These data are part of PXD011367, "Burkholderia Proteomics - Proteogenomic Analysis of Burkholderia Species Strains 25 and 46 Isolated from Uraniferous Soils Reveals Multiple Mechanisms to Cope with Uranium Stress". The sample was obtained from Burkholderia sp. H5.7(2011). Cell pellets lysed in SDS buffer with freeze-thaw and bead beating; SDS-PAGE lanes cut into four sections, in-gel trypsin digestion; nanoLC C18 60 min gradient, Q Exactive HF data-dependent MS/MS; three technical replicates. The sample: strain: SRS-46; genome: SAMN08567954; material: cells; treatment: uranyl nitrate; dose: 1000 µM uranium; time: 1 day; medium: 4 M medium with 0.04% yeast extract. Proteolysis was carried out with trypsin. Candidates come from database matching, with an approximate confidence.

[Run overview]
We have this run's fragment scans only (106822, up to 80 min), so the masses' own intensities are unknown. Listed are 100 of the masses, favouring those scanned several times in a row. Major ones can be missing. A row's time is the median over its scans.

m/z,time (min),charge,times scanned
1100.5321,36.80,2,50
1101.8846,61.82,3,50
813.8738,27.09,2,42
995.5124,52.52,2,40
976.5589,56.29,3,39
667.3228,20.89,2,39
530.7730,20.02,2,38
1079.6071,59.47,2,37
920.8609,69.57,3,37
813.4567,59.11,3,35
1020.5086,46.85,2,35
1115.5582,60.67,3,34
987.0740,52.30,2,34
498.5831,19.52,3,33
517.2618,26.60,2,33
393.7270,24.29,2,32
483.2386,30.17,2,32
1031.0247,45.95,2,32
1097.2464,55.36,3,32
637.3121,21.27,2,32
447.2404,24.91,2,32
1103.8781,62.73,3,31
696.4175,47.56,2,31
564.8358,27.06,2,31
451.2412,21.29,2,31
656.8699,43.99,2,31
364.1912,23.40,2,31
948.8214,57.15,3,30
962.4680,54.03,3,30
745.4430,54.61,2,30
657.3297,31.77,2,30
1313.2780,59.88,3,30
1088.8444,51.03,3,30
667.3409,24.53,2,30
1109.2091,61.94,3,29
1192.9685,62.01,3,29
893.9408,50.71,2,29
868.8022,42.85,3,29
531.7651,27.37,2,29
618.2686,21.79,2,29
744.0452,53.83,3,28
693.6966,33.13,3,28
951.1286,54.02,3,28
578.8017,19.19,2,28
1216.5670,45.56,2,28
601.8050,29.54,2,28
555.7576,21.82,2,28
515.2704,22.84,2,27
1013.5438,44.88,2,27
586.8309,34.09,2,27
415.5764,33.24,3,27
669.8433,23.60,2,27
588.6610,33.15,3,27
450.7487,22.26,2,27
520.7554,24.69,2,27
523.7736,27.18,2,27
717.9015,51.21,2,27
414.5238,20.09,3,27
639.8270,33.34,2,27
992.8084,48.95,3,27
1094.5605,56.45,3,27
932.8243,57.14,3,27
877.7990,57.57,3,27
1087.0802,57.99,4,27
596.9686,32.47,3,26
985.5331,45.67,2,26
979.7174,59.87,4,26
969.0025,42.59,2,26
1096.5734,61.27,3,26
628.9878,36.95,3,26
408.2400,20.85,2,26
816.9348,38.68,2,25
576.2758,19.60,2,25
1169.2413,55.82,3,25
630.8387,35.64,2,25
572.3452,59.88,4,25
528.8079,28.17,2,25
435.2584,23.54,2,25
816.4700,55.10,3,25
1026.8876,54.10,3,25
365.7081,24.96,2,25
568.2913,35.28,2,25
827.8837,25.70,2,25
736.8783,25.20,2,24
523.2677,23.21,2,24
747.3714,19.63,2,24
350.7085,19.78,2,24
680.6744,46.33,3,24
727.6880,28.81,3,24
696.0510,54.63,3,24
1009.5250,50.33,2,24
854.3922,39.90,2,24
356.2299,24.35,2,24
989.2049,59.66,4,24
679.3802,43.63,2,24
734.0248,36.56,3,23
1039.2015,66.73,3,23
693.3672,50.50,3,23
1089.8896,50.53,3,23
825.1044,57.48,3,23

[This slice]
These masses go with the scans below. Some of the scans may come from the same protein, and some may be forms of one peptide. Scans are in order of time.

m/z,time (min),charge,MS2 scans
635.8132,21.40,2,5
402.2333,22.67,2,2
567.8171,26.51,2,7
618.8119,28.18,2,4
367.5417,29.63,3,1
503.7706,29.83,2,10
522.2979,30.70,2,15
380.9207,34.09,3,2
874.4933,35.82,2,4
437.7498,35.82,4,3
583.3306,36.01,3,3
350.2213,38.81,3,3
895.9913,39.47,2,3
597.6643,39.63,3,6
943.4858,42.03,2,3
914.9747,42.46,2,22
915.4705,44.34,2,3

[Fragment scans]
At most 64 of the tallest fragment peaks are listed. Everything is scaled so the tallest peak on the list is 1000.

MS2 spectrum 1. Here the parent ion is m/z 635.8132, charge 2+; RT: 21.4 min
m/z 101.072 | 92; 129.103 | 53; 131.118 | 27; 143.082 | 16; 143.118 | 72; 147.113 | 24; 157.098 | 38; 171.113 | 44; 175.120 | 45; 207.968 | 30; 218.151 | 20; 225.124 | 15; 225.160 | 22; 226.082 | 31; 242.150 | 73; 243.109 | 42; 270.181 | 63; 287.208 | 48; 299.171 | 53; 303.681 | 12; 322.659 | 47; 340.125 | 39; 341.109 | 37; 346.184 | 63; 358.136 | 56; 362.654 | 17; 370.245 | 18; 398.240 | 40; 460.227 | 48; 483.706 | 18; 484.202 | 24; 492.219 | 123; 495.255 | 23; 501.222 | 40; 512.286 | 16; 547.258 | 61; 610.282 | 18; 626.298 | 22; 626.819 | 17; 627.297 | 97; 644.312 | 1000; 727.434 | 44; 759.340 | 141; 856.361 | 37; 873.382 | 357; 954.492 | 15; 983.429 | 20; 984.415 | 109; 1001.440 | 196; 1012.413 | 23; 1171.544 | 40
Fragment annotation:
ion	m/z
imm Q	101.07
a2	129.10
internal GI-CO	143.12
b2	157.10
internal GI	171.11
y1	175.12
internal IQ	242.15
internal QN	243.11
b3	270.18
internal GIQ	299.17
y6²⁺	322.66
y3	346.18
internal QND	358.14
a4	370.25
b4	398.24
y4	460.23
y9-H2O²⁺	492.22
b5-NH3	495.26
y9²⁺	501.22
b5	512.29
y5	547.26
b6-NH3	610.28
y6-H2O	626.30
prec-NH3²⁺	627.30
y6	644.31
y7	759.34
y8-NH3	856.36
y8	873.38
y9-H2O	983.43
y9-NH3	984.42
y9	1001.44
y11	1171.54
Suggested sequence: VGIQNDPSNGNR, probability 0.99
From: Lipoprotein (WI38_20035, A0A102IBB0, Burkholderia ubonensis)

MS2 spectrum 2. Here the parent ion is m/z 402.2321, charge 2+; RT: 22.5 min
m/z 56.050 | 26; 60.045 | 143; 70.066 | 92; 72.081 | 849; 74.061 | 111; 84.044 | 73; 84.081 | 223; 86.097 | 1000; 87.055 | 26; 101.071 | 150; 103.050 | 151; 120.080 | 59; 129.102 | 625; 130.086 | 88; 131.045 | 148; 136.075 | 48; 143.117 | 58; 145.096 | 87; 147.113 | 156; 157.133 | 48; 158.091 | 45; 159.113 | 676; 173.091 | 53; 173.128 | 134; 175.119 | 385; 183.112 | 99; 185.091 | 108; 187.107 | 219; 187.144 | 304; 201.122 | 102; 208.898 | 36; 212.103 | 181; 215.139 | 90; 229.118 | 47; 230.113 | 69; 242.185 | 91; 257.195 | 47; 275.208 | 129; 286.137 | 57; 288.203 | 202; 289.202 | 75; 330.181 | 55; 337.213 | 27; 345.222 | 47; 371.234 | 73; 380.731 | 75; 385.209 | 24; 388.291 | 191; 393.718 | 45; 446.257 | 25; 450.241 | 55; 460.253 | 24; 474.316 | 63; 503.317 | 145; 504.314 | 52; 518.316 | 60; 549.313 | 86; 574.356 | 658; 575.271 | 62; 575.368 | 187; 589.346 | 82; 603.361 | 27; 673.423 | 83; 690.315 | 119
Fragment annotation:
ion	m/z
imm S	60.05
imm V	72.08
imm K-NH3	84.08
imm L/I	86.10
a1	103.05
y1-H2O	129.10
y1-NH3	130.09
b1	131.05
y1	147.11
internal DI-CO	201.12
b2-H2O	212.10
internal DI	229.12
b2	230.11
internal IK	242.19
y2-H2O	257.20
y2	275.21
internal VAD	286.14
y6²⁺	337.21
y3	388.29
prec-NH3²⁺	393.72
y4	503.32
y5	574.36
y6	673.42
Suggested sequence: [+43.0058]-SVADIKK, probability 0.90
From: Small ribosomal subunit protein uS15 (rpsO, A0A095G4H4, Burkholderia cepacia)

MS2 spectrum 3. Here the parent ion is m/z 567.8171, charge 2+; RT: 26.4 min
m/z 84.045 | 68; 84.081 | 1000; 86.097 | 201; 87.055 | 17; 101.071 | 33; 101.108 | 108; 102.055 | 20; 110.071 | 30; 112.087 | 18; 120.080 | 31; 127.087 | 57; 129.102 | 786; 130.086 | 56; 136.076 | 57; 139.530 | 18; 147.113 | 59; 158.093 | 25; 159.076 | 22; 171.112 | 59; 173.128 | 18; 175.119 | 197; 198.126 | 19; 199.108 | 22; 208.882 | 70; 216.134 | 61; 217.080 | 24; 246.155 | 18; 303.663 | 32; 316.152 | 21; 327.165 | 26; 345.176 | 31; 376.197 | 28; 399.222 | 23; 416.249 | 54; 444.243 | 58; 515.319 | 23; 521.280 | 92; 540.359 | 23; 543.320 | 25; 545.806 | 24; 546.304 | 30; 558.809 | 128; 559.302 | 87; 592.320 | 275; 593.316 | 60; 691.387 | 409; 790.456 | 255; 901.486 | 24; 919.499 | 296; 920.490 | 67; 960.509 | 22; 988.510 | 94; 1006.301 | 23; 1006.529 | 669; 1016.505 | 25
Fragment annotation:
ion	m/z
imm E-H2O	84.05
imm K-NH3	84.08
imm Q	101.07
a1	101.11
imm E	102.06
imm R-NH3	112.09
imm F	120.08
y1-NH3	158.09
internal VA	171.11
y1	175.12
b2-H2O	198.13
b2-NH3	199.11
b2	216.13
internal SE	217.08
y2	246.16
internal SEV	316.15
b3-H2O	327.17
b3	345.18
y3-NH3	376.20
internal EVVA	399.22
a4	416.25
b4	444.24
y4	521.28
prec-H2O²⁺	558.81
prec-NH3²⁺	559.30
y5	592.32
y6	691.39
y7	790.46
y8-H2O	901.49
y8	919.50
b9	960.51
y9-H2O	988.51
y9	1006.53
Suggested sequence: KSEVVAQFAR, probability 0.99
From: Small ribosomal subunit protein uS15 (rpsO, A0A095G4H4, Burkholderia cepacia)

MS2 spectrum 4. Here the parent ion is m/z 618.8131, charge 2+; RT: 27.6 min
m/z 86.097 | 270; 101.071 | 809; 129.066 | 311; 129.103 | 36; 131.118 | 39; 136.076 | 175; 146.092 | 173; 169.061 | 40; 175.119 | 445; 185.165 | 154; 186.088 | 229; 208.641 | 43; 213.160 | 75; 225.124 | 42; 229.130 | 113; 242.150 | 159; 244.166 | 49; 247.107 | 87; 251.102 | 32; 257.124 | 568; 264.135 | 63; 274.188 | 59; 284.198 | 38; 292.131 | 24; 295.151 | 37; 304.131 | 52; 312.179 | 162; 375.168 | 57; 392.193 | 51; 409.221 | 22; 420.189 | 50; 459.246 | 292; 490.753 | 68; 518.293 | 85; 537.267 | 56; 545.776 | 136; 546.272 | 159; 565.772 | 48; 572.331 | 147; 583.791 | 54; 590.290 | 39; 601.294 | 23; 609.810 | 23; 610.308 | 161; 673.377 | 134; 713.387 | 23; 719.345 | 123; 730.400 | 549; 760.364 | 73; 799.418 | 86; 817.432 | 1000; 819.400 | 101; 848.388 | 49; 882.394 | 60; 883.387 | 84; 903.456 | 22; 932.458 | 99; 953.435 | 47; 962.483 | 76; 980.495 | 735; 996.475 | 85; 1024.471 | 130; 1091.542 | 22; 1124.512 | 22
Fragment annotation:
ion	m/z
imm L/I	86.10
imm Y	136.08
y1	175.12
a2	185.17
b2	213.16
internal VAA	242.15
y2	274.19
b3	284.20
b5	518.29
y5	590.29
prec-H2O²⁺	609.81
prec-NH3²⁺	610.31
y7	882.39
y8	953.44
y9	1024.47
Suggested sequence: LVAAYESNDVR, probability 0.99
From: Lipoprotein (WI38_20035, A0A102IBB0, Burkholderia ubonensis)

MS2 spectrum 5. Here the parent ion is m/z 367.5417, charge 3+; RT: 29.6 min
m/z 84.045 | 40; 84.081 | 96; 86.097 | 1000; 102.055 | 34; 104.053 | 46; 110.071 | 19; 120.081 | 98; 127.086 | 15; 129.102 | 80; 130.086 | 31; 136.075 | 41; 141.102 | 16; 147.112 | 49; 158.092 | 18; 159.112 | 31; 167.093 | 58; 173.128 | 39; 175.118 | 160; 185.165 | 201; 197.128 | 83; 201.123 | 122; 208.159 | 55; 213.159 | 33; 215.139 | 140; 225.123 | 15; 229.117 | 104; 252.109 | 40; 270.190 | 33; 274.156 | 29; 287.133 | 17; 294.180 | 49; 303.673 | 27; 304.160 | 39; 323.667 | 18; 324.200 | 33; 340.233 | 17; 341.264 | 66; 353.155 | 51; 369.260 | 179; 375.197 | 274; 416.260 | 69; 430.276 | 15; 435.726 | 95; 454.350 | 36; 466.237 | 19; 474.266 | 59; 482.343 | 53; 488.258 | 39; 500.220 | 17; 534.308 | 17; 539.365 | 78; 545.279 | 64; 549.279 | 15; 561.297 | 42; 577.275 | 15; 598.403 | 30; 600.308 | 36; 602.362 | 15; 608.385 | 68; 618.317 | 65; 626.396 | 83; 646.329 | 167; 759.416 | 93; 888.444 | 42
Fragment annotation:
ion	m/z
imm E-H2O	84.05
imm K-NH3	84.08
imm L/I	86.10
imm E	102.06
imm H	110.07
imm F	120.08
y1-H2O	129.10
y1-NH3	130.09
y1	147.11
a2	185.17
internal LT-H2O	197.13
internal VE-CO	201.12
b2	213.16
internal LT	215.14
internal VE	229.12
internal GH[+57.0215]	252.11
y2	294.18
y5²⁺	323.67
internal TGH[+57.0215]	353.16
y7-H2O²⁺	435.73
internal LTGH[+57.0215]	466.24
y3	488.26
internal TGH[+57.0215]F	500.22
y4	545.28
y5	646.33
y6	759.42
y7	888.44
Suggested sequence: IVELTGH[+57.0215]FK, probability 0.90
From: Small ribosomal subunit protein uS15 (rpsO, A0A095G4H4, Burkholderia cepacia)

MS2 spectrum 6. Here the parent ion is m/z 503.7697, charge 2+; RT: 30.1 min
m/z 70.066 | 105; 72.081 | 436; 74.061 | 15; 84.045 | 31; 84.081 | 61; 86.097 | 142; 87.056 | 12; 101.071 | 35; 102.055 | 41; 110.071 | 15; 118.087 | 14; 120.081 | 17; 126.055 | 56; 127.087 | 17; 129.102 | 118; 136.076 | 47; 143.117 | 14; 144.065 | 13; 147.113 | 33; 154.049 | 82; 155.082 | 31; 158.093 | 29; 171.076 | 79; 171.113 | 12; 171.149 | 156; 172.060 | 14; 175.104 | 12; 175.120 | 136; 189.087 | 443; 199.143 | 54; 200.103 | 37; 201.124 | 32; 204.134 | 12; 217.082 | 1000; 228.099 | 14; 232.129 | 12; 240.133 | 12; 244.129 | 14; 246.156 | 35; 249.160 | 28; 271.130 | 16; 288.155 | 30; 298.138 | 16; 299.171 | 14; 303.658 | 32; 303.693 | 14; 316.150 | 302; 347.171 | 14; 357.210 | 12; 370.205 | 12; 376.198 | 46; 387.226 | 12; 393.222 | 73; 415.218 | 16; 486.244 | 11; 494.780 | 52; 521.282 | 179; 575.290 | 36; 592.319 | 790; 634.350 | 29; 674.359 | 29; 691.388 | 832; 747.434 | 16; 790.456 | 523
Relative to scan 3, this peptide measures about 128.09 Da lighter. The peaks in common include scan 3's y1, y2, y4, y5, y6 and y7. Shifted by that mass: scan 3's b3 to 217.08 (b2 here), b4 to 316.15 (b3 here).
Fragment annotation:
ion	m/z
imm V	72.08
imm E-H2O	84.05
imm Q	101.07
imm E	102.06
imm F	120.08
internal VA-CO	143.12
y1-NH3	158.09
internal VA	171.11
internal VV-CO	171.15
y1	175.12
a2	189.09
internal VV	199.14
internal AQ	200.10
b2	217.08
y2	246.16
a3	288.16
b3-H2O	298.14
internal VAQ	299.17
b3	316.15
internal AQF	347.17
y3-NH3	376.20
a4	387.23
y3	393.22
b4	415.22
y4	521.28
y5-NH3	575.29
y5	592.32
y6-NH3	674.36
y6	691.39
y7	790.46
Suggested sequence: SEVVAQFAR, probability 0.99
From: Small ribosomal subunit protein uS15 (rpsO, A0A095G4H4, Burkholderia cepacia)

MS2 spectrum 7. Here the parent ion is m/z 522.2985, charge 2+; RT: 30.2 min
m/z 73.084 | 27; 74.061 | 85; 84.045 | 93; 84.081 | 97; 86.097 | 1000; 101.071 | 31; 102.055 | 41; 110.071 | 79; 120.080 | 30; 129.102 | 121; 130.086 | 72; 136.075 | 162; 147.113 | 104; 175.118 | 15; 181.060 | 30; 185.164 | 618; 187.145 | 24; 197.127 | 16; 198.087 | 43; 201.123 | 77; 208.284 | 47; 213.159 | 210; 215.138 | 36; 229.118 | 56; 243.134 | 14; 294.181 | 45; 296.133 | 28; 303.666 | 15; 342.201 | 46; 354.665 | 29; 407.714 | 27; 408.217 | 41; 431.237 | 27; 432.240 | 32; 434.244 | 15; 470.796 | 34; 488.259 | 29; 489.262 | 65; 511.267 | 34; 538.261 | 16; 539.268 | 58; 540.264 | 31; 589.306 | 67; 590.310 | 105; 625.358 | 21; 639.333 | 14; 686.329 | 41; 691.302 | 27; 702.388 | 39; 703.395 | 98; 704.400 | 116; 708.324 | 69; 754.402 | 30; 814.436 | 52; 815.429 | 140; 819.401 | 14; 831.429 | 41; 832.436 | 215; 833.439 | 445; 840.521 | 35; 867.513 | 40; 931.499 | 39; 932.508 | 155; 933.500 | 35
Against scan 5, this peptide measures about 57.02 Da lighter. Shared peaks include scan 5's b2, y1 and y2. Shifted by that mass: that scan's y3 to 431.24, y4 to 488.26, y5 to 589.31, y6 to 702.39, y7 to 831.43.
Fragment annotation:
ion	m/z
imm T	74.06
imm E-H2O	84.05
imm K-NH3	84.08
imm L/I	86.10
imm E	102.06
imm H	110.07
imm F	120.08
y1-H2O	129.10
y1-NH3	130.09
y1	147.11
a2	185.16
internal LT-CO	187.15
internal LT-H2O	197.13
internal VE-CO	201.12
b2	213.16
internal LT	215.14
internal VE	229.12
internal EL	243.13
y2	294.18
internal TGH	296.13
b3	342.20
y3	431.24
y4	488.26
y5	589.31
y6	702.39
y7	831.43
Suggested sequence: IVELTGHFK, probability 0.99
From: Small ribosomal subunit protein uS15 (rpsO, A0A095G4H4, Burkholderia cepacia)

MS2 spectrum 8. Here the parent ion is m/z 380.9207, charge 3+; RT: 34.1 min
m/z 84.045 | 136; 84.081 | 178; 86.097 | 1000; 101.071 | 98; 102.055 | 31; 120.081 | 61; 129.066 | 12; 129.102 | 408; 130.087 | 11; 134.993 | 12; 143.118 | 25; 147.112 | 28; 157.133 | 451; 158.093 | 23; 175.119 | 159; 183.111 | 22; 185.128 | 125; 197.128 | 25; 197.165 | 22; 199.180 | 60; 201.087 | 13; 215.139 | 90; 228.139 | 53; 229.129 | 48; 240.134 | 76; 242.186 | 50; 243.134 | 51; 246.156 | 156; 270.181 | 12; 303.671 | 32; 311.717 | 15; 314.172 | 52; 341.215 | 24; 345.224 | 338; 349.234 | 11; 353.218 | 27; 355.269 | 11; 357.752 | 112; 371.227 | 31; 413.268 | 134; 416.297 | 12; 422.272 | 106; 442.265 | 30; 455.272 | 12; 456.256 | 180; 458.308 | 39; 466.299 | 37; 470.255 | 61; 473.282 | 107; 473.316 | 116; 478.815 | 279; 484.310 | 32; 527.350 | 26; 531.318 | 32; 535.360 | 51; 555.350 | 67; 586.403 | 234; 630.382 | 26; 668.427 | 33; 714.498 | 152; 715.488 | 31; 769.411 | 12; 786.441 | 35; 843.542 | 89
Fragment annotation:
ion	m/z
imm E-H2O	84.05
imm K-NH3	84.08
imm L/I	86.10
imm E	102.06
y1-H2O	129.10
y1-NH3	130.09
y1	147.11
a2	157.13
b2	185.13
internal IE-CO	215.14
internal IE	243.13
internal IEK-H2O	353.22
y6²⁺	357.75
internal IEK	371.23
y7-H2O²⁺	413.27
y3	416.30
y7²⁺	422.27
y4	473.32
y8²⁺	478.82
internal LIEK	484.31
a5	527.35
y9²⁺	535.36
b5	555.35
y5	586.40
b6	668.43
y6	714.50
y7	843.54
Suggested sequence: ALIEKLGLRK, probability 0.99
From: Small ribosomal subunit protein uS15 (rpsO, A0A095G4H4, Burkholderia cepacia)
Looks chimeric with: IKIAELQVAR (3+, m/z 380.91): y1 175.12, b2 242.19, y2 246.16, y3 345.22, b3 355.27, y4 473.28, y7 786.44

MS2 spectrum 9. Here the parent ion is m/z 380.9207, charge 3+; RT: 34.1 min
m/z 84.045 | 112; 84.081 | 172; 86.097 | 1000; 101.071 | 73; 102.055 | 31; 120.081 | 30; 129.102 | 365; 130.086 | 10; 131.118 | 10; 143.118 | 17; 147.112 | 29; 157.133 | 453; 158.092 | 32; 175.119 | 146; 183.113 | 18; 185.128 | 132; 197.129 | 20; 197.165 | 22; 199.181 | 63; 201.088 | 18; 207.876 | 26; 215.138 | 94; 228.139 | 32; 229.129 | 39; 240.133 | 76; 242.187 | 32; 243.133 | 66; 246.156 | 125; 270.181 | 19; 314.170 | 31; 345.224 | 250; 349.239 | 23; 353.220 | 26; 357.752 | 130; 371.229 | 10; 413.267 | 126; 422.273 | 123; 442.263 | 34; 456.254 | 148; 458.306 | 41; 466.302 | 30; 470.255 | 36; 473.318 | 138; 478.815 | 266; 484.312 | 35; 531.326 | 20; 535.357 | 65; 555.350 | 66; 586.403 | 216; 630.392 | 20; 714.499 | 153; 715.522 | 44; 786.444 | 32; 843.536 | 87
Same precursor as scan 8 and at about the same time. The peaks in common include that scan's y4, y5, y6, y6²⁺, y7, y7²⁺, y8²⁺ and y9²⁺.
Fragment annotation:
ion	m/z
imm E-H2O	84.05
imm K-NH3	84.08
imm L/I	86.10
imm E	102.06
y1-H2O	129.10
y1-NH3	130.09
y1	147.11
a2	157.13
b2	185.13
internal IE-CO	215.14
internal KL	242.19
internal IE	243.13
y6-NH3²⁺	349.24
internal IEK-H2O	353.22
y6²⁺	357.75
internal IEK	371.23
y7-H2O²⁺	413.27
y7²⁺	422.27
y4	473.32
y8²⁺	478.82
internal LIEK	484.31
y9²⁺	535.36
b5	555.35
y5	586.40
y6	714.50
y7	843.54
Suggested sequence: ALIEKLGLRK, probability 0.99
From: Small ribosomal subunit protein uS15 (rpsO, A0A095G4H4, Burkholderia cepacia)

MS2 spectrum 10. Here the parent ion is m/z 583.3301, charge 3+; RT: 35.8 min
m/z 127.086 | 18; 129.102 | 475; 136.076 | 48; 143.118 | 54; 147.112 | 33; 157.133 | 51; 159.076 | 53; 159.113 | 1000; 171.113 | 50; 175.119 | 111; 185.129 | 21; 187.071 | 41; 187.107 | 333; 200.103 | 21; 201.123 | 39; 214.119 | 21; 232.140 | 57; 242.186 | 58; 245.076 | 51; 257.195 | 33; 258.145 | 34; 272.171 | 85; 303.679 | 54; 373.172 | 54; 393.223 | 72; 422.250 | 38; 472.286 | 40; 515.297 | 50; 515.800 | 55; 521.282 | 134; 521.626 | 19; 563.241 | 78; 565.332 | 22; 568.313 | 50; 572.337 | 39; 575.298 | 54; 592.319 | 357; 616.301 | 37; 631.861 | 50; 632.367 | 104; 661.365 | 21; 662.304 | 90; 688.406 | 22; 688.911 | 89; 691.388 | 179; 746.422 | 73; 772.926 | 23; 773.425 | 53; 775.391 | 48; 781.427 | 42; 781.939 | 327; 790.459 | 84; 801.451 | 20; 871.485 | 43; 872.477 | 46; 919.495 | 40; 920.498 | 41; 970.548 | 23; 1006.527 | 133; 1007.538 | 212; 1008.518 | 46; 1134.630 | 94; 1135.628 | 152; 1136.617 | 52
Relative to scan 3, the neutral mass is about 613.35 Da heavier. Shared peaks include that scan's y1, y4, y5, y6, y7, y8 and y9.
Fragment annotation:
ion	m/z
internal VA-CO	143.12
internal AD-CO	159.08
a2	159.11
internal VA	171.11
y1	175.12
internal AD	187.07
b2	187.11
internal AQ	200.10
internal IK	242.19
internal KK	257.20
b3	258.15
b4	373.17
y3	393.22
y4	521.28
y5-NH3	575.30
y5	592.32
y11²⁺	631.86
y12²⁺	688.41
y6	691.39
y14-NH3²⁺	772.93
y7-NH3	773.43
y14²⁺	781.43
y7	790.46
y8	919.50
y8 iso1	920.50
y9	1006.53
y10	1134.63
Suggested sequence: SVADIKKSEVVAQFAR, probability 0.99
From: Small ribosomal subunit protein uS15 (rpsO, A0A095G4H4, Burkholderia cepacia)

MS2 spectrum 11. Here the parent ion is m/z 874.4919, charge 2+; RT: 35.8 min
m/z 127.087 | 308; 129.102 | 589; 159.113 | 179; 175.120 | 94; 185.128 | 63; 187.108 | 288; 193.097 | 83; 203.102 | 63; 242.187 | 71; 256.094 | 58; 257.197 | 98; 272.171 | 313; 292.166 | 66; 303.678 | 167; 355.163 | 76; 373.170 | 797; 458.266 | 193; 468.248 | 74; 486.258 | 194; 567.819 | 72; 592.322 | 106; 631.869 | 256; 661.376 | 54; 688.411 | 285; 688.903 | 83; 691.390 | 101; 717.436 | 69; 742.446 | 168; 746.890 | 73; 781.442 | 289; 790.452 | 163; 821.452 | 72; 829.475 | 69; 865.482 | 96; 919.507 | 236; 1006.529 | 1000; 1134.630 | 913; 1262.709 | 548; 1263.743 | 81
Same neutral mass as scan 10, at another charge and at about the same time. Recurring here: that scan's y6, y7, y8, y9, y10, y11²⁺, y12²⁺ and y14²⁺.
Fragment annotation:
ion	m/z
a2	159.11
y1	175.12
b2	187.11
internal IK	242.19
internal KK	257.20
b4-H2O	355.16
b4	373.17
a5	458.27
b5-H2O	468.25
b5	486.26
y10²⁺	567.82
y5	592.32
y11²⁺	631.87
y12²⁺	688.41
y6	691.39
b7	742.45
y14²⁺	781.44
y7	790.45
b8	829.48
prec-H2O²⁺	865.48
y8	919.51
y9	1006.53
y10	1134.63
y11	1262.71
Suggested sequence: SVADIKKSEVVAQFAR, probability 0.99
From: Small ribosomal subunit protein uS15 (rpsO, A0A095G4H4, Burkholderia cepacia)

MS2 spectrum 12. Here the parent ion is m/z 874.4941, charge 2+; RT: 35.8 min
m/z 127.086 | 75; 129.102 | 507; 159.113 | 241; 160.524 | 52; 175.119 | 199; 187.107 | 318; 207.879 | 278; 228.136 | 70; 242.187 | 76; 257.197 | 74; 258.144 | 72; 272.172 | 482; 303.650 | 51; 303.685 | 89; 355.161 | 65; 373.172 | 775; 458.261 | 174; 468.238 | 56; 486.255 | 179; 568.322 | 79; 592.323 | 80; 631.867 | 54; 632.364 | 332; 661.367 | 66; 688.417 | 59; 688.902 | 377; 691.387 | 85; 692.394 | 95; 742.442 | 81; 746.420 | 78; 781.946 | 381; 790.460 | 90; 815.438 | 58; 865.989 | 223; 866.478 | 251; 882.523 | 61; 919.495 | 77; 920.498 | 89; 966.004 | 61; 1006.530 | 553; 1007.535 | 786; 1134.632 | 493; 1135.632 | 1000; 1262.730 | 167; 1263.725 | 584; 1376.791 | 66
Same precursor as scan 11 and at about the same time. Recurring here: scan 11's y6, y7, y8, y9, y10, y11, y11²⁺ and y12²⁺.
Fragment annotation:
ion	m/z
a2	159.11
y1	175.12
b2	187.11
b3	258.14
b4-H2O	355.16
b4	373.17
a5	458.26
b5-H2O	468.24
b5	486.26
y5	592.32
y11²⁺	631.87
y12²⁺	688.42
y6	691.39
b7	742.44
y7	790.46
prec-NH3²⁺	865.99
y8	919.50
y8 iso1	920.50
y9	1006.53
y10	1134.63
y11	1262.73
Suggested sequence: SVADIKKSEVVAQFAR, probability 0.99
From: Small ribosomal subunit protein uS15 (rpsO, A0A095G4H4, Burkholderia cepacia)

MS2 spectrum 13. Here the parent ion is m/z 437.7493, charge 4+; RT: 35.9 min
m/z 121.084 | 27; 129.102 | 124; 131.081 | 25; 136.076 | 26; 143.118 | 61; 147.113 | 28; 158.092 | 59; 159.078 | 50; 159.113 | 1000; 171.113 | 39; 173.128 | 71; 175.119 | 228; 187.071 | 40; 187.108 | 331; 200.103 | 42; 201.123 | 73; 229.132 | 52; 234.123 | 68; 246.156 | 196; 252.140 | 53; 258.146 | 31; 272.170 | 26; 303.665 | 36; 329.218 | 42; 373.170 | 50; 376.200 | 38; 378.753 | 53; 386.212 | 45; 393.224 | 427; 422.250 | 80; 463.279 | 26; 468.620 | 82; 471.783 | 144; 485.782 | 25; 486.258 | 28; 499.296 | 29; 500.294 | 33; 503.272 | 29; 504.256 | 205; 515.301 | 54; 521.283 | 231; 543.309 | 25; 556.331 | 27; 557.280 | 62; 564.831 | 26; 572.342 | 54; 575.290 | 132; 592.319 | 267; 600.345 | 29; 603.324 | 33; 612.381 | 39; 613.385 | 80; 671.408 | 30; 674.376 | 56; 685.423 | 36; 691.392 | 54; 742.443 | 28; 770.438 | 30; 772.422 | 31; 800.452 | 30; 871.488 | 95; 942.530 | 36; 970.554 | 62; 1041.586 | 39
Same neutral mass as scan 10, at another charge and at about the same time. Shared peaks include that scan's b2, b3, b4, y1, y3, y4, y5 and y6.
Fragment annotation:
ion	m/z
internal VA-CO	143.12
y1-NH3	158.09
a2	159.11
internal VA	171.11
y1	175.12
internal AD	187.07
b2	187.11
internal AQ	200.10
y2-NH3	229.13
y2	246.16
b3	258.15
b4	373.17
y3-NH3	376.20
y3	393.22
b5	486.26
y4-H2O	503.27
y4-NH3	504.26
y4	521.28
y5-NH3	575.29
y5	592.32
y6	691.39
b7	742.44
Suggested sequence: SVADIKKSEVVAQFAR, probability 0.99
From: Small ribosomal subunit protein uS15 (rpsO, A0A095G4H4, Burkholderia cepacia)

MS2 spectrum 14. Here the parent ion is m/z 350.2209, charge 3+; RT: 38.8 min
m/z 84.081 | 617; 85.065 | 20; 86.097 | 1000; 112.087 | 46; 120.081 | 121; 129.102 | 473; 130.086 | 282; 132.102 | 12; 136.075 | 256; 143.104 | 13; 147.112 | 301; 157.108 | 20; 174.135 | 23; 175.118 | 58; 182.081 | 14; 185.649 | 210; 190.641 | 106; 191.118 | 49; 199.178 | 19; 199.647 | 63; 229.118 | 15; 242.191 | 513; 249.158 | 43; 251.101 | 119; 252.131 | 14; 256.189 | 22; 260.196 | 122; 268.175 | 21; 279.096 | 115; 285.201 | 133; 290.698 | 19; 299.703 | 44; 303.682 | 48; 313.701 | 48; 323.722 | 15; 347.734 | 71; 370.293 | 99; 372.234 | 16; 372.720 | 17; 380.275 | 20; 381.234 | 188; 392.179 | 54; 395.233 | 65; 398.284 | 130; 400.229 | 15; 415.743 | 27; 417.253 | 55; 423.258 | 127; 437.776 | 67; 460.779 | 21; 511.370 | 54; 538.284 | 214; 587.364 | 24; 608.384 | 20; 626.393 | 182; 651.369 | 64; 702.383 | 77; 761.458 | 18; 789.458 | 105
Fragment annotation:
ion	m/z
imm K-NH3	84.08
imm L/I	86.10
imm R-NH3	112.09
y1-H2O	129.10
y1-NH3	130.09
imm Y	136.08
b2²⁺	143.10
y1	147.11
b3-H2O²⁺	190.64
b3²⁺	199.65
internal LD	229.12
internal DY-CO	251.10
b4²⁺	256.19
y2	260.20
b2-NH3	268.18
internal DY	279.10
b2	285.20
b5²⁺	313.70
a3	370.29
b3-H2O	380.28
internal LDY	392.18
b6²⁺	395.23
b3	398.28
y3	423.26
y7-H2O²⁺	437.78
b4	511.37
y4	538.28
b5-H2O	608.38
b5	626.39
y5	651.37
b6	789.46
Suggested sequence: RKLLDYLK, probability 0.99
From: Small ribosomal subunit protein uS15 (rpsO, A0A095G4H4, Burkholderia cepacia)

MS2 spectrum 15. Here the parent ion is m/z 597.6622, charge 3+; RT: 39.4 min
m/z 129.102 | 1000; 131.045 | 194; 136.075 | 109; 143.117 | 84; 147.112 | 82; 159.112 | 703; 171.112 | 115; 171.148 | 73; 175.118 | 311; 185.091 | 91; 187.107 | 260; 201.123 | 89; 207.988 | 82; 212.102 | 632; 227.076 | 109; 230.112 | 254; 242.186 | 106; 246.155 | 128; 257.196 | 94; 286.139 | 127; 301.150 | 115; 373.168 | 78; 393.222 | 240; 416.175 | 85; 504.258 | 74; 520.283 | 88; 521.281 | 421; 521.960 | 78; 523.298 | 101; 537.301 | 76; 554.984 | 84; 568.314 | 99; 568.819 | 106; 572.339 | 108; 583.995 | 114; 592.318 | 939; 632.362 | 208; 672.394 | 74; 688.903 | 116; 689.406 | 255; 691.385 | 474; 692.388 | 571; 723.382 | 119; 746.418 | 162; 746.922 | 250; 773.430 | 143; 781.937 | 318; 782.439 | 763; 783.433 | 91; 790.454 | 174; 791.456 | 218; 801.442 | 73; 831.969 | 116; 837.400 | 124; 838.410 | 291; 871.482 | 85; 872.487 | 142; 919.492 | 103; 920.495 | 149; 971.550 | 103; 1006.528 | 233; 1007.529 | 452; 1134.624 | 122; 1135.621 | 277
Against scan 12, this peptide measures about 42.99 Da heavier. Shared peaks include that scan's y1, y5, y6, y7, y8, y9 and y10.
Fragment annotation:
ion	m/z
b1	131.05
y1	175.12
b2-H2O	212.10
b2	230.11
y2	246.16
internal VAD	286.14
b3	301.15
y3	393.22
b4	416.18
y4-NH3	504.26
y4	521.28
y5	592.32
y6	691.39
y7	790.45
b8	872.49
y8	919.49
y9	1006.53
y10	1134.62
Suggested sequence: [+43.0058]-SVADIKKSEVVAQFAR, probability 0.90
From: Small ribosomal subunit protein uS15 (rpsO, A0A095G4H4, Burkholderia cepacia)

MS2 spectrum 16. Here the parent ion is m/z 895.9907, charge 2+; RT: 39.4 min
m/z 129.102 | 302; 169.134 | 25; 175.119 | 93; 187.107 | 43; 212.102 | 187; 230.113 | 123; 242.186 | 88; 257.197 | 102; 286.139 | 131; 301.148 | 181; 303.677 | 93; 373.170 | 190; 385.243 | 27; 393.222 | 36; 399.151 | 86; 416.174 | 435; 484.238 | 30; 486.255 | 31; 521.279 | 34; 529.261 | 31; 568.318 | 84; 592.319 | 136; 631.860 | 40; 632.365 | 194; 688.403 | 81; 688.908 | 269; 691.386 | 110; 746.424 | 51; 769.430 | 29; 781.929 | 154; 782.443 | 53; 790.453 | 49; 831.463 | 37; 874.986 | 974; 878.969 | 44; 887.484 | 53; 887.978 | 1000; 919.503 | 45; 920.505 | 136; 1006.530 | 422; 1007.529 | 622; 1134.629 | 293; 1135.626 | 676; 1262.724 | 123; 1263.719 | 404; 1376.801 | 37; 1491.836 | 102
The same neutral mass as scan 15, in a different charge state and at about the same time. The peaks in common include that scan's y3, y4, y5, y6, y7, y8, y9 and y10.
Fragment annotation:
ion	m/z
y1	175.12
b2-H2O	212.10
b2	230.11
internal VAD	286.14
b3	301.15
y3	393.22
b4	416.17
y4	521.28
b5	529.26
y5	592.32
y11²⁺	631.86
y12²⁺	688.40
y6	691.39
y7	790.45
prec-NH3²⁺	887.48
y8	919.50
y9	1006.53
y10	1134.63
y11	1262.72
Suggested sequence: [+43.0058]-SVADIKKSEVVAQFAR, probability 0.90
From: Small ribosomal subunit protein uS15 (rpsO, A0A095G4H4, Burkholderia cepacia)

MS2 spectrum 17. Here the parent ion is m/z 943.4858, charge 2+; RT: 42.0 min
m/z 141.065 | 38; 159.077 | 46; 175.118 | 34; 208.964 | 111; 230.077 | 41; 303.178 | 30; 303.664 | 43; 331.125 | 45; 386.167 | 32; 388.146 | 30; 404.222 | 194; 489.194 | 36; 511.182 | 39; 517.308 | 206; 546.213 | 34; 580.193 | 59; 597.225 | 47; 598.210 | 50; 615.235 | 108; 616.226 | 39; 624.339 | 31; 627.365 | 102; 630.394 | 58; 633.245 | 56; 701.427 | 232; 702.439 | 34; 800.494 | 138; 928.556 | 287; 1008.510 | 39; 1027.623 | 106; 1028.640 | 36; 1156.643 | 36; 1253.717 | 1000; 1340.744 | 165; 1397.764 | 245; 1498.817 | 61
Fragment annotation: nothing assigned
Suggested sequence: unassigned

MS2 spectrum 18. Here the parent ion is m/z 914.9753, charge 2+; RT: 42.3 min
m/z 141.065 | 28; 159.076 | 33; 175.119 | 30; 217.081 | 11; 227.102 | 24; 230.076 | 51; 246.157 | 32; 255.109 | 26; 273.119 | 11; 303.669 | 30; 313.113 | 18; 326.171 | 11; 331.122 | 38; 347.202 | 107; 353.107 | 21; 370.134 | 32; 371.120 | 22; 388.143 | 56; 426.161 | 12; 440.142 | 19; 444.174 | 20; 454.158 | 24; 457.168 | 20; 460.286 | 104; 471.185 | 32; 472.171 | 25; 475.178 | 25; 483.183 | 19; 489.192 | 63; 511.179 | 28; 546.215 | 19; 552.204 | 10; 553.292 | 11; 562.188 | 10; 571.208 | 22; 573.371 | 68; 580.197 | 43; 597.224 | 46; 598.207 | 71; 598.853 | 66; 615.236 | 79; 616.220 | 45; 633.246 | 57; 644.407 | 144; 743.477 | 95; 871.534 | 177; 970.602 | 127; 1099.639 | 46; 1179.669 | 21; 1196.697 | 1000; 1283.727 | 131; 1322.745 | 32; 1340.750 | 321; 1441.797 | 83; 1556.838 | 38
Fragment annotation:
ion	m/z
b2-H2O	141.07
b2	159.08
y1	175.12
internal DT	217.08
internal PE	227.10
internal ND	230.08
y2	246.16
b3-H2O	255.11
b3	273.12
internal TND-H2O	313.11
internal PEV	326.17
internal TND	331.12
y3	347.20
b4-H2O	370.13
b4-NH3	371.12
b4	388.14
y4	460.29
b5-H2O	471.19
b5-NH3	472.17
b5	489.19
b6	546.22
y5	573.37
y11²⁺	598.85
b7-H2O	615.24
b7-NH3	616.22
b7	633.25
y6	644.41
y7	743.48
y8	871.53
y9	970.60
y10	1099.64
y11-NH3	1179.67
y11	1196.70
y12	1283.73
y13-H2O	1322.75
y13	1340.75
y14	1441.80
Suggested sequence: GTNDTGSPEVQVALLTAR, probability 0.99
From: Small ribosomal subunit protein uS15 (rpsO, A0A095G4H4, Burkholderia cepacia)

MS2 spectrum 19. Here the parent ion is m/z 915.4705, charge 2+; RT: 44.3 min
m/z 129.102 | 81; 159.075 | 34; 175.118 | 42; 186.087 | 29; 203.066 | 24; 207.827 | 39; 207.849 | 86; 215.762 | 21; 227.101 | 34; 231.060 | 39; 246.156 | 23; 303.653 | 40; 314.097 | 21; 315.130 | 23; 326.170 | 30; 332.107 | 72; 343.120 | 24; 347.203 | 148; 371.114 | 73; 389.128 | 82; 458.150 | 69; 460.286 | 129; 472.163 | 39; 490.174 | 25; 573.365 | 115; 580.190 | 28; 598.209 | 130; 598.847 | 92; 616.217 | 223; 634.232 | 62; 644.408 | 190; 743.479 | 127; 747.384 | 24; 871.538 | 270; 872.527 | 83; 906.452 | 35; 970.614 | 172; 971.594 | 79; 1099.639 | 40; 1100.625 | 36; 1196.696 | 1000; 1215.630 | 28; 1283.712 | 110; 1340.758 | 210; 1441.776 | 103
Compared with scan 18, the neutral mass is about 0.99 Da heavier. The peaks in common include that scan's y8, y9, y10, y11, y11²⁺, y12, y13 and y14. Moved by the same mass: that scan's b4 to 389.13, b5 to 490.17, b7 to 634.23.
Fragment annotation:
ion	m/z
b2	159.08
y1	175.12
internal N[+0.9840]D-CO	203.07
internal PE	227.10
internal N[+0.9840]D	231.06
y2	246.16
internal TN[+0.9840]D-H2O	314.10
internal PEV	326.17
internal TN[+0.9840]D	332.11
y3	347.20
b4-H2O	371.11
b4	389.13
y4	460.29
b5-H2O	472.16
b5	490.17
y5	573.37
y11²⁺	598.85
b7-H2O	616.22
b7	634.23
y6	644.41
y7	743.48
y8	871.54
prec-H2O²⁺	906.45
y9	970.61
y10	1099.64
y11	1196.70
y12	1283.71
y13	1340.76
y14	1441.78
Suggested sequence: GTN[+0.9840]DTGSPEVQVALLTAR, probability 0.98
From: Small ribosomal subunit protein uS15 (rpsO, A0A095G4H4, Burkholderia cepacia)

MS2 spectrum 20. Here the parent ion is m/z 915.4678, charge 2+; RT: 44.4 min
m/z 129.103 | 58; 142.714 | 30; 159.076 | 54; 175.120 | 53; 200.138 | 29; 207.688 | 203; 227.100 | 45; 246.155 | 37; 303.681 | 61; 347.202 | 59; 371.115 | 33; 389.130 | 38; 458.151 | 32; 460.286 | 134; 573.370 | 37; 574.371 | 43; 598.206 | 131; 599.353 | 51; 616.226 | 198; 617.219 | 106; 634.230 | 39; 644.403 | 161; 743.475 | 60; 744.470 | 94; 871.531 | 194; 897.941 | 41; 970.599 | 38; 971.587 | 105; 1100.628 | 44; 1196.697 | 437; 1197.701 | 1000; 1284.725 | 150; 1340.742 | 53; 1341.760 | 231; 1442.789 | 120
The same precursor as scan 19 and at about the same time. Recurring here: scan 19's y4, y5, y6, y7, y8, y9, y11 and y13.
Fragment annotation:
ion	m/z
b2	159.08
y1	175.12
y2	246.16
y3	347.20
b4-H2O	371.12
b4	389.13
y4	460.29
y5	573.37
b7-H2O	616.23
b7	634.23
y6	644.40
y7	743.48
y8	871.53
y9	970.60
y11	1196.70
y13	1340.74
Suggested sequence: GTN[+0.9840]DTGSPEVQVALLTAR, probability 0.95
From: Small ribosomal subunit protein uS15 (rpsO, A0A095G4H4, Burkholderia cepacia)

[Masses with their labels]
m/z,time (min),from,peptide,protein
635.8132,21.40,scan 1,VGIQNDPSNGNR,Lipoprotein (A0A102IBB0)
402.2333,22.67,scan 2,[+43.0058]-SVADIKK,rpsO
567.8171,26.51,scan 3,KSEVVAQFAR,rpsO
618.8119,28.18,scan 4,LVAAYESNDVR,Lipoprotein (A0A102IBB0)
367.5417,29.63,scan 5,IVELTGH[+57.0215]FK,rpsO
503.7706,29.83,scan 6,SEVVAQFAR,rpsO
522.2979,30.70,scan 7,IVELTGHFK,rpsO
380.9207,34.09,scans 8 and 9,ALIEKLGLRK,rpsO
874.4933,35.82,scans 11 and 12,SVADIKKSEVVAQFAR,rpsO
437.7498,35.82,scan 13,SVADIKKSEVVAQFAR,rpsO
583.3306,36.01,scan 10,SVADIKKSEVVAQFAR,rpsO
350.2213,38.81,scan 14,RKLLDYLK,rpsO
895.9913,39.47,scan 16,[+43.0058]-SVADIKKSEVVAQFAR,rpsO
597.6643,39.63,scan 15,[+43.0058]-SVADIKKSEVVAQFAR,rpsO
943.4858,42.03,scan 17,unlabelled,-
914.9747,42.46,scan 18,GTNDTGSPEVQVALLTAR,rpsO
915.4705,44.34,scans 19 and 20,GTN[+0.9840]DTGSPEVQVALLTAR,rpsO

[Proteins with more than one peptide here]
- Scans 1 and 4: 2 peptides of Lipoprotein (WI38_20035, A0A102IBB0, Burkholderia ubonensis). These scans cover residues 130-141 and 244-254 of its 269 residues.
- Scans 2, 3, 5, 6, 7, 8, 9, 10, 11, 12, 13, 14, 15, 16, 18, 19 and 20: 8 peptides of Small ribosomal subunit protein uS15 (rpsO, A0A095G4H4, Burkholderia cepacia). These scans cover residues 2-44, 64-71 and 80-89 of its 89 residues.